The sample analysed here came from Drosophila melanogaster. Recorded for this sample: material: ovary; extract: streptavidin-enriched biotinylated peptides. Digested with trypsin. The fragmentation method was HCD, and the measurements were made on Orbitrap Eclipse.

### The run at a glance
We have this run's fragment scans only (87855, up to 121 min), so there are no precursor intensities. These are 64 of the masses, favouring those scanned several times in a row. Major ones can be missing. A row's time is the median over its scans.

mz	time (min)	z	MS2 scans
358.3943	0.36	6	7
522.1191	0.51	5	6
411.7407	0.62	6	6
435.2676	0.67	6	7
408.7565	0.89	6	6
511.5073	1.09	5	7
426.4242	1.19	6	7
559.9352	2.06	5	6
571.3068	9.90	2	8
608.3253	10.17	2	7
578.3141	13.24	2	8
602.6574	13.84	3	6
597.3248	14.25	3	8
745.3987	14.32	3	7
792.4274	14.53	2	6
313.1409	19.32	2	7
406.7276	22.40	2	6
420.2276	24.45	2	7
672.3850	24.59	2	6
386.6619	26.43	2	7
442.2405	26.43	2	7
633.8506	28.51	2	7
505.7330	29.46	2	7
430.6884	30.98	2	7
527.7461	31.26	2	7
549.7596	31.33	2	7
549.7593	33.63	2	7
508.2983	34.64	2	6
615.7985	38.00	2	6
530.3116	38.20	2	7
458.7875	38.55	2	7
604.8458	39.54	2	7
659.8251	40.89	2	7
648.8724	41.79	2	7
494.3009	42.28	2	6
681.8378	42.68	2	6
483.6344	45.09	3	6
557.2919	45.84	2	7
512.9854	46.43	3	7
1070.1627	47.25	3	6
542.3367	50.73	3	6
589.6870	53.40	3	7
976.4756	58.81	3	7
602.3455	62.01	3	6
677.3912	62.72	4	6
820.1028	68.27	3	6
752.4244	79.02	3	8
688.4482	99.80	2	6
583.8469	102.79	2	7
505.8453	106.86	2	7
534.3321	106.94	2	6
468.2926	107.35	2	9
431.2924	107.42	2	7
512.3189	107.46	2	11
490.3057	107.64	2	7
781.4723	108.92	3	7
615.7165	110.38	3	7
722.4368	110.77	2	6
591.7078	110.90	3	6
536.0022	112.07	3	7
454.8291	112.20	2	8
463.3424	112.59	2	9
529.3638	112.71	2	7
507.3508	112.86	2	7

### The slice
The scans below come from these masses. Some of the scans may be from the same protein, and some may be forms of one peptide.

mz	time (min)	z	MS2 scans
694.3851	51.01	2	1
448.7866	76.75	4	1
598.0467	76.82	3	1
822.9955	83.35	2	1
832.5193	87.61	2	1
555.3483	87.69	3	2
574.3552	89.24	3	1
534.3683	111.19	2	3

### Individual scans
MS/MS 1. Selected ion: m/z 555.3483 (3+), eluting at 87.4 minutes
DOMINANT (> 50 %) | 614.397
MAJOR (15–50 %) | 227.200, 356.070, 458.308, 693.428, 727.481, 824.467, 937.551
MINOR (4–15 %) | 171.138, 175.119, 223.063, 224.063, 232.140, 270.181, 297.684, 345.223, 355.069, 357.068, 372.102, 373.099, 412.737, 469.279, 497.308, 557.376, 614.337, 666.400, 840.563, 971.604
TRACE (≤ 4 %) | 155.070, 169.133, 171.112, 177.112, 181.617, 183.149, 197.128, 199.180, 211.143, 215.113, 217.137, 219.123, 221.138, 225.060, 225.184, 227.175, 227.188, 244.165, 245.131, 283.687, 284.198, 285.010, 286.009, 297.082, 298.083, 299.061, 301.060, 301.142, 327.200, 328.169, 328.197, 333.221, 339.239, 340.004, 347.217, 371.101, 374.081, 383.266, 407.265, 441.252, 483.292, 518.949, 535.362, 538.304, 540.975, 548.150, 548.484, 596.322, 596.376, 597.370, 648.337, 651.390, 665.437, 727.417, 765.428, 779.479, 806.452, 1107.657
Fragment matches:
  169.133 int. PV-CO
  171.112 int. LG
  175.119 y(1)
  183.149 int. PI-CO
  197.128 int. PV
  199.180 int. IL-CO
  211.143 int. PI
  215.113 y(2)-NH3
  217.137 int. MI-CO
  227.175 int. IL
  232.140 y(2)
  245.131 int. MI
  270.181 int. LGV
  284.198 int. ILG
  297.684 b(6)²⁺
  328.169 int. PVM
  328.197 y(3)-NH3
  339.239 int. KPI
  345.223 y(3)
  347.217 b(7)²⁺
  383.266 int. ILGV
  407.265 int. PIPV
  412.737 b(8)²⁺
  441.252 int. IPVM
  458.308 y(4)
  469.279 b(9)²⁺
  497.308 b(5)
  538.304 int. PIPVM
  557.376 y(5)
  597.370 y(6)-NH3
  614.397 y(6)
  651.390 int. PIPVMI
  665.437 a(7)
  693.428 b(7)
  727.481 y(7)
  806.452 b(8)-H2O
  824.467 b(8)
  840.563 y(8)
  937.551 b(9)
  971.604 y(9)
  1107.657 b(11)
First choice: SAKPIPVMILGVLIGR
P(correct): 0.99
Source protein: Solute carrier family 35 member B1 homolog (meigo, Q9VDD7)

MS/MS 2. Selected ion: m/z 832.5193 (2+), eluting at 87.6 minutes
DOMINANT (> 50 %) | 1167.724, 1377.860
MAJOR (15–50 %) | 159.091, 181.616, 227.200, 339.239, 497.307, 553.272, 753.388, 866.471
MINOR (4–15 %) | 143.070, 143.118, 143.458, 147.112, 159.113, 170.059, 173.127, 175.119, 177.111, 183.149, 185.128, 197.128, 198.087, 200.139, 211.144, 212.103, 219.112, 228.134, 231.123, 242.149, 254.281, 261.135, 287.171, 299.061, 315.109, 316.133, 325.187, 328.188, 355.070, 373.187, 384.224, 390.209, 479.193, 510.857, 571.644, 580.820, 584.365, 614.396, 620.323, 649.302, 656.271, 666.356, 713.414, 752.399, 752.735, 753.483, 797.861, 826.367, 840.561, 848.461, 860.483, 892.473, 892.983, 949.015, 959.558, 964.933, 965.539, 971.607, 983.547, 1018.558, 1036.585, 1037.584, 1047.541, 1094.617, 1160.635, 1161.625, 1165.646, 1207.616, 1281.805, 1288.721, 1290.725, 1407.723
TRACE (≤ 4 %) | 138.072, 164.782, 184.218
Same neutral mass as scan 1, in a different charge state and at about the same time. The peaks in common include that scan's b(5), y(1), y(6), y(8) and y(9).
Fragment matches:
  175.119 y(1)
  287.171 b(3)
  339.239 int. KPI
  384.224 b(4)
  497.307 b(5)
  584.365 y(11)²⁺
  614.396 y(6)
  753.483 y(14)²⁺
  840.561 y(8)
  971.607 y(9)
  1167.724 y(11)
  1377.860 y(13)
First choice: SAKPIPVMILGVLIGR
P(correct): 0.99
Source protein: Solute carrier family 35 member B1 homolog (meigo, Q9VDD7)

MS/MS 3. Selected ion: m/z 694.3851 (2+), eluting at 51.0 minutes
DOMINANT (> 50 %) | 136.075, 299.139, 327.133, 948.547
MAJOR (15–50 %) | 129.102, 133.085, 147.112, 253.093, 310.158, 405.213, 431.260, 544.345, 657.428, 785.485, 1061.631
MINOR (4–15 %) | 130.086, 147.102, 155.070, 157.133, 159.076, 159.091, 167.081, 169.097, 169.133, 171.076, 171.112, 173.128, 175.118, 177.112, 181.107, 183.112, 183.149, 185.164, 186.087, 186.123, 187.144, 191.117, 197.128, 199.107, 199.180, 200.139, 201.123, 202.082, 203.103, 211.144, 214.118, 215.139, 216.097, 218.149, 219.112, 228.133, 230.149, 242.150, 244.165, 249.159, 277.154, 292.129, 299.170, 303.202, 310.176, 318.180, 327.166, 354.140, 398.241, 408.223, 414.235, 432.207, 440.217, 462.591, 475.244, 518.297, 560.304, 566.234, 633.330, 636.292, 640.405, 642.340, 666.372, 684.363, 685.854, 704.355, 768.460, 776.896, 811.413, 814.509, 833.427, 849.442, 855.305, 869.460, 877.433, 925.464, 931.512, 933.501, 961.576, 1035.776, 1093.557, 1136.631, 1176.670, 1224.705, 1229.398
Fragment matches:
  129.102 y(1)-H2O
  130.086 y(1)-NH3
  136.075 imm(Y)
  147.112 y(1)
  186.087 int. QG
  242.150 int. QI
  249.159 int. YI-CO
  277.154 int. YI
  292.129 int. YQ
  299.139 a(2)
  299.170 int. IQG
  303.202 y(3)
  327.133 b(2)
  398.241 int. IQGV
  405.213 int. IYQ
  414.235 y(4)-NH3
  431.260 y(4)
  440.217 b(3)
  518.297 int. IYQI
  544.345 y(5)
  640.405 y(6)-NH3
  657.428 y(6)
  768.460 y(7)-NH3
  785.485 y(7)
  948.547 y(8)
  1061.631 y(9)
  1224.705 y(10)
First choice: YYIYQIIQGVK
P(correct): 0.99
Source protein: Serine/threonine-protein kinase polo (polo, P52304)

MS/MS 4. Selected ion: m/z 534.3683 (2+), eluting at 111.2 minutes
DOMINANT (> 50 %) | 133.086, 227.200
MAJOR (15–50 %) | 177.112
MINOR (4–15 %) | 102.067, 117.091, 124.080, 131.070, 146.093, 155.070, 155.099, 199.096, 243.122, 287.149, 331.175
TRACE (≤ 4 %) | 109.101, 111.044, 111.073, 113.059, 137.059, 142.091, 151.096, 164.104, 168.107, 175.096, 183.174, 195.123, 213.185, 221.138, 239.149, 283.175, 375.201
Fragment matches: no assignments
First choice: none found

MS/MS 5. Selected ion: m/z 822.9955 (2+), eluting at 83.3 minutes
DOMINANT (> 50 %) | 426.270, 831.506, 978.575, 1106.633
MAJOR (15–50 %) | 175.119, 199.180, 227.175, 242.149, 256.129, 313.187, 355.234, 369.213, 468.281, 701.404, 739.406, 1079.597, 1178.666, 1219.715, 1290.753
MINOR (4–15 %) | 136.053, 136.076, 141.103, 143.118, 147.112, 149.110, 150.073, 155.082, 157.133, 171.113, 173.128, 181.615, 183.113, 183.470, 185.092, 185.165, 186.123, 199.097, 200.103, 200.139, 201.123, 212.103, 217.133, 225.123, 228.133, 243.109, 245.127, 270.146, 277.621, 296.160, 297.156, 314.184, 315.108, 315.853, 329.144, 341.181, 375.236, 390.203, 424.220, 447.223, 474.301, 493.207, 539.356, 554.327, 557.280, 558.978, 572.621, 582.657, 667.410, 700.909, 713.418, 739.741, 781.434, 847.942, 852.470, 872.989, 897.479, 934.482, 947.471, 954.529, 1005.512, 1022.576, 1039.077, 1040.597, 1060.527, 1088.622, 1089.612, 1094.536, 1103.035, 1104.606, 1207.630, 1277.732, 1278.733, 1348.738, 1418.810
Fragment matches:
  173.128 int. SL-CO
  175.119 y(1)
  183.113 int. SL-H2O
  199.180 a(2)
  200.103 int. QA
  201.123 int. SL
  217.133 int. FP-CO
  227.175 b(2)
  242.149 int. LQ
  245.127 int. FP
  313.187 int. LQA
  355.234 b(3)
  375.236 y(3)
  426.270 b(4)
  474.301 y(4)
  539.356 b(5)
  667.410 b(6)
  700.909 y(12)-H2O²⁺
  831.506 y(7)
  978.575 y(8)
  1040.597 b(9)-H2O
  1088.622 y(9)-H2O
  1089.612 y(9)-NH3
  1106.633 y(9)
  1219.715 y(10)
  1290.753 y(11)
  1418.810 y(12)
First choice: ILQAIQFPFLVSLR
P(correct): 0.99
Source protein: cAMP-dependent protein kinase catalytic subunit 1 (Pka-C1, P12370)
Apparently also in the isolation window: GANVVAVNDPFIDVNYMVYLFKFDSTHGR, 4+, precursor 822.91. Ions: b(3) 243.109, y(5) 557.280, y(8) 947.471, y(9) 1094.536

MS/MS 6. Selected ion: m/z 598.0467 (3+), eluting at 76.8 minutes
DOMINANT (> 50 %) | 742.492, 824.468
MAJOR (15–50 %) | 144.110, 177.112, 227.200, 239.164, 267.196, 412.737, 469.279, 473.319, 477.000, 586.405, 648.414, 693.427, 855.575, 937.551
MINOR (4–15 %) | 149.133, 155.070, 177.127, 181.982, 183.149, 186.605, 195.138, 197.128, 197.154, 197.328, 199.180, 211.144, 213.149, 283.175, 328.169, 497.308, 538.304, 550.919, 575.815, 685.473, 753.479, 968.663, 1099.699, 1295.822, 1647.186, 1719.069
Against scan 2, the neutral mass is about 128.09 Da heavier. The peaks in common include scan 2's b(5). Moved by the same mass, divided by the ion's charge: that scan's y(6) to 742.492 (y(7) here), y(8) to 968.663 (y(9) here), y(9) to 1099.699 (y(10) here), y(11) to 1295.822 (y(12) here), y(11)²⁺ to 648.414 (y(12)²⁺ here).
Fragment matches:
  183.149 int. PI-CO
  197.128 int. PV
  211.144 int. PI
  328.169 int. PVM
  412.737 b(8)²⁺
  469.279 b(9)²⁺
  473.319 y(4)
  497.308 b(5)
  538.304 int. PIPVM
  586.405 y(5)
  648.414 y(12)²⁺
  685.473 y(6)
  693.427 b(7)
  742.492 y(7)
  753.479 y(14)²⁺
  824.468 b(8)
  855.575 y(8)
  937.551 b(9)
  968.663 y(9)
  1099.699 y(10)
  1295.822 y(12)
First choice: SAKPIPVMILGVLIGRK
P(correct): 0.99
Source protein: Solute carrier family 35 member B1 homolog (meigo, Q9VDD7)

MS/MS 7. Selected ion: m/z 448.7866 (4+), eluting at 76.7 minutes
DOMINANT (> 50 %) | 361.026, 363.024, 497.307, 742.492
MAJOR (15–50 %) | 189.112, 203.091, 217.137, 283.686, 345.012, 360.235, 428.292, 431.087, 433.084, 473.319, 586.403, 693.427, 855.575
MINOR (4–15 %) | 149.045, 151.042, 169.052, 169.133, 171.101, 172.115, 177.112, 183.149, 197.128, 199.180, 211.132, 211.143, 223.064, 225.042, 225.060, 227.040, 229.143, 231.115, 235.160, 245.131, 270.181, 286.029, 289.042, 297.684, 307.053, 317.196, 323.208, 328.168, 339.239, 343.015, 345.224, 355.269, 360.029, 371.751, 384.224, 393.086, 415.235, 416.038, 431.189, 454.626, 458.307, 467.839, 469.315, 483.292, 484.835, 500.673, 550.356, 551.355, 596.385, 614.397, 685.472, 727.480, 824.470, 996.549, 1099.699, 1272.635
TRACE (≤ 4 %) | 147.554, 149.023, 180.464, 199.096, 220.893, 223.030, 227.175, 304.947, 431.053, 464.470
Same neutral mass as scan 6, in a different charge state and at about the same time. The peaks in common include scan 6's b(7), b(8), y(4), y(5), y(6), y(7), y(8) and y(10).
Fragment matches:
  270.181 int. LGV
  297.684 b(6)²⁺
  328.168 int. PVM
  339.239 int. KPI
  360.235 y(3)
  371.751 y(7)²⁺
  384.224 b(4)
  415.235 int. MILG
  428.292 y(8)²⁺
  469.315 a(5)
  473.319 y(4)
  484.835 y(9)²⁺
  497.307 b(5)
  550.356 y(10)²⁺
  586.403 y(5)
  685.472 y(6)
  693.427 b(7)
  742.492 y(7)
  824.470 b(8)
  855.575 y(8)
  1099.699 y(10)
First choice: SAKPIPVMILGVLIGRK
P(correct): 0.99
Source protein: Solute carrier family 35 member B1 homolog (meigo, Q9VDD7)

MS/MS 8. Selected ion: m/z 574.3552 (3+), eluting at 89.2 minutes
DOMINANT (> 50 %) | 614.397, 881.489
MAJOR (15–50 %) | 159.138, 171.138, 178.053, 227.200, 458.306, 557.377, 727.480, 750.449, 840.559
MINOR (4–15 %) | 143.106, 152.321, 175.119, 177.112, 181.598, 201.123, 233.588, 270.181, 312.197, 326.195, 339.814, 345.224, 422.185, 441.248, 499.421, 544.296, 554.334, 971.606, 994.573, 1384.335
Relative to scan 2, the neutral mass is about 57.02 Da heavier. The peaks in common include that scan's y(1), y(6), y(8) and y(9). Shifted by that mass: scan 2's b(4) to 441.248, b(5) to 554.334.
Fragment matches:
  175.119 y(1)
  270.181 int. LGV
  326.195 b(6)²⁺
  345.224 y(3)
  441.248 b(4)
  458.306 y(4)
  554.334 b(5)
  557.377 y(5)
  614.397 y(6)
  727.480 y(7)
  750.449 b(7)
  840.559 y(8)
  881.489 b(8)
  971.606 y(9)
  994.573 b(9)
First choice: [+57.0215]-SAKPIPVMILGVLIGR
P(correct): 0.50
Alternative assignments: SAK[+57.0215]PIPVMILGVLIGR (0.15)
The site of the modification is ambiguous.
Source protein: Solute carrier family 35 member B1 homolog (meigo, Q9VDD7), if the peptide is right

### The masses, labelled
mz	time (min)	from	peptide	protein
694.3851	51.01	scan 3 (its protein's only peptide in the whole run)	YYIYQIIQGVK	polo (rests on one peptide)
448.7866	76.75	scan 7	SAKPIPVMILGVLIGRK	meigo
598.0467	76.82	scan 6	SAKPIPVMILGVLIGRK	meigo
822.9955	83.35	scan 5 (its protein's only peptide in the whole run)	ILQAIQFPFLVSLR	Pka-C1 (rests on one peptide)
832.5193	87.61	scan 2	SAKPIPVMILGVLIGR	meigo
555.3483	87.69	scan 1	SAKPIPVMILGVLIGR	meigo
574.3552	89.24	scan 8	[+57.0215]-SAKPIPVMILGVLIGR (uncertain)	meigo, if the peptide is right
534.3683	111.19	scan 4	no label	-

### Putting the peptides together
- Scans 1, 2, 6 and 7: 2 peptides of Solute carrier family 35 member B1 homolog (meigo, Q9VDD7). These scans cover residues 117-133 of its 338 residues. Scan 8 may belong here too.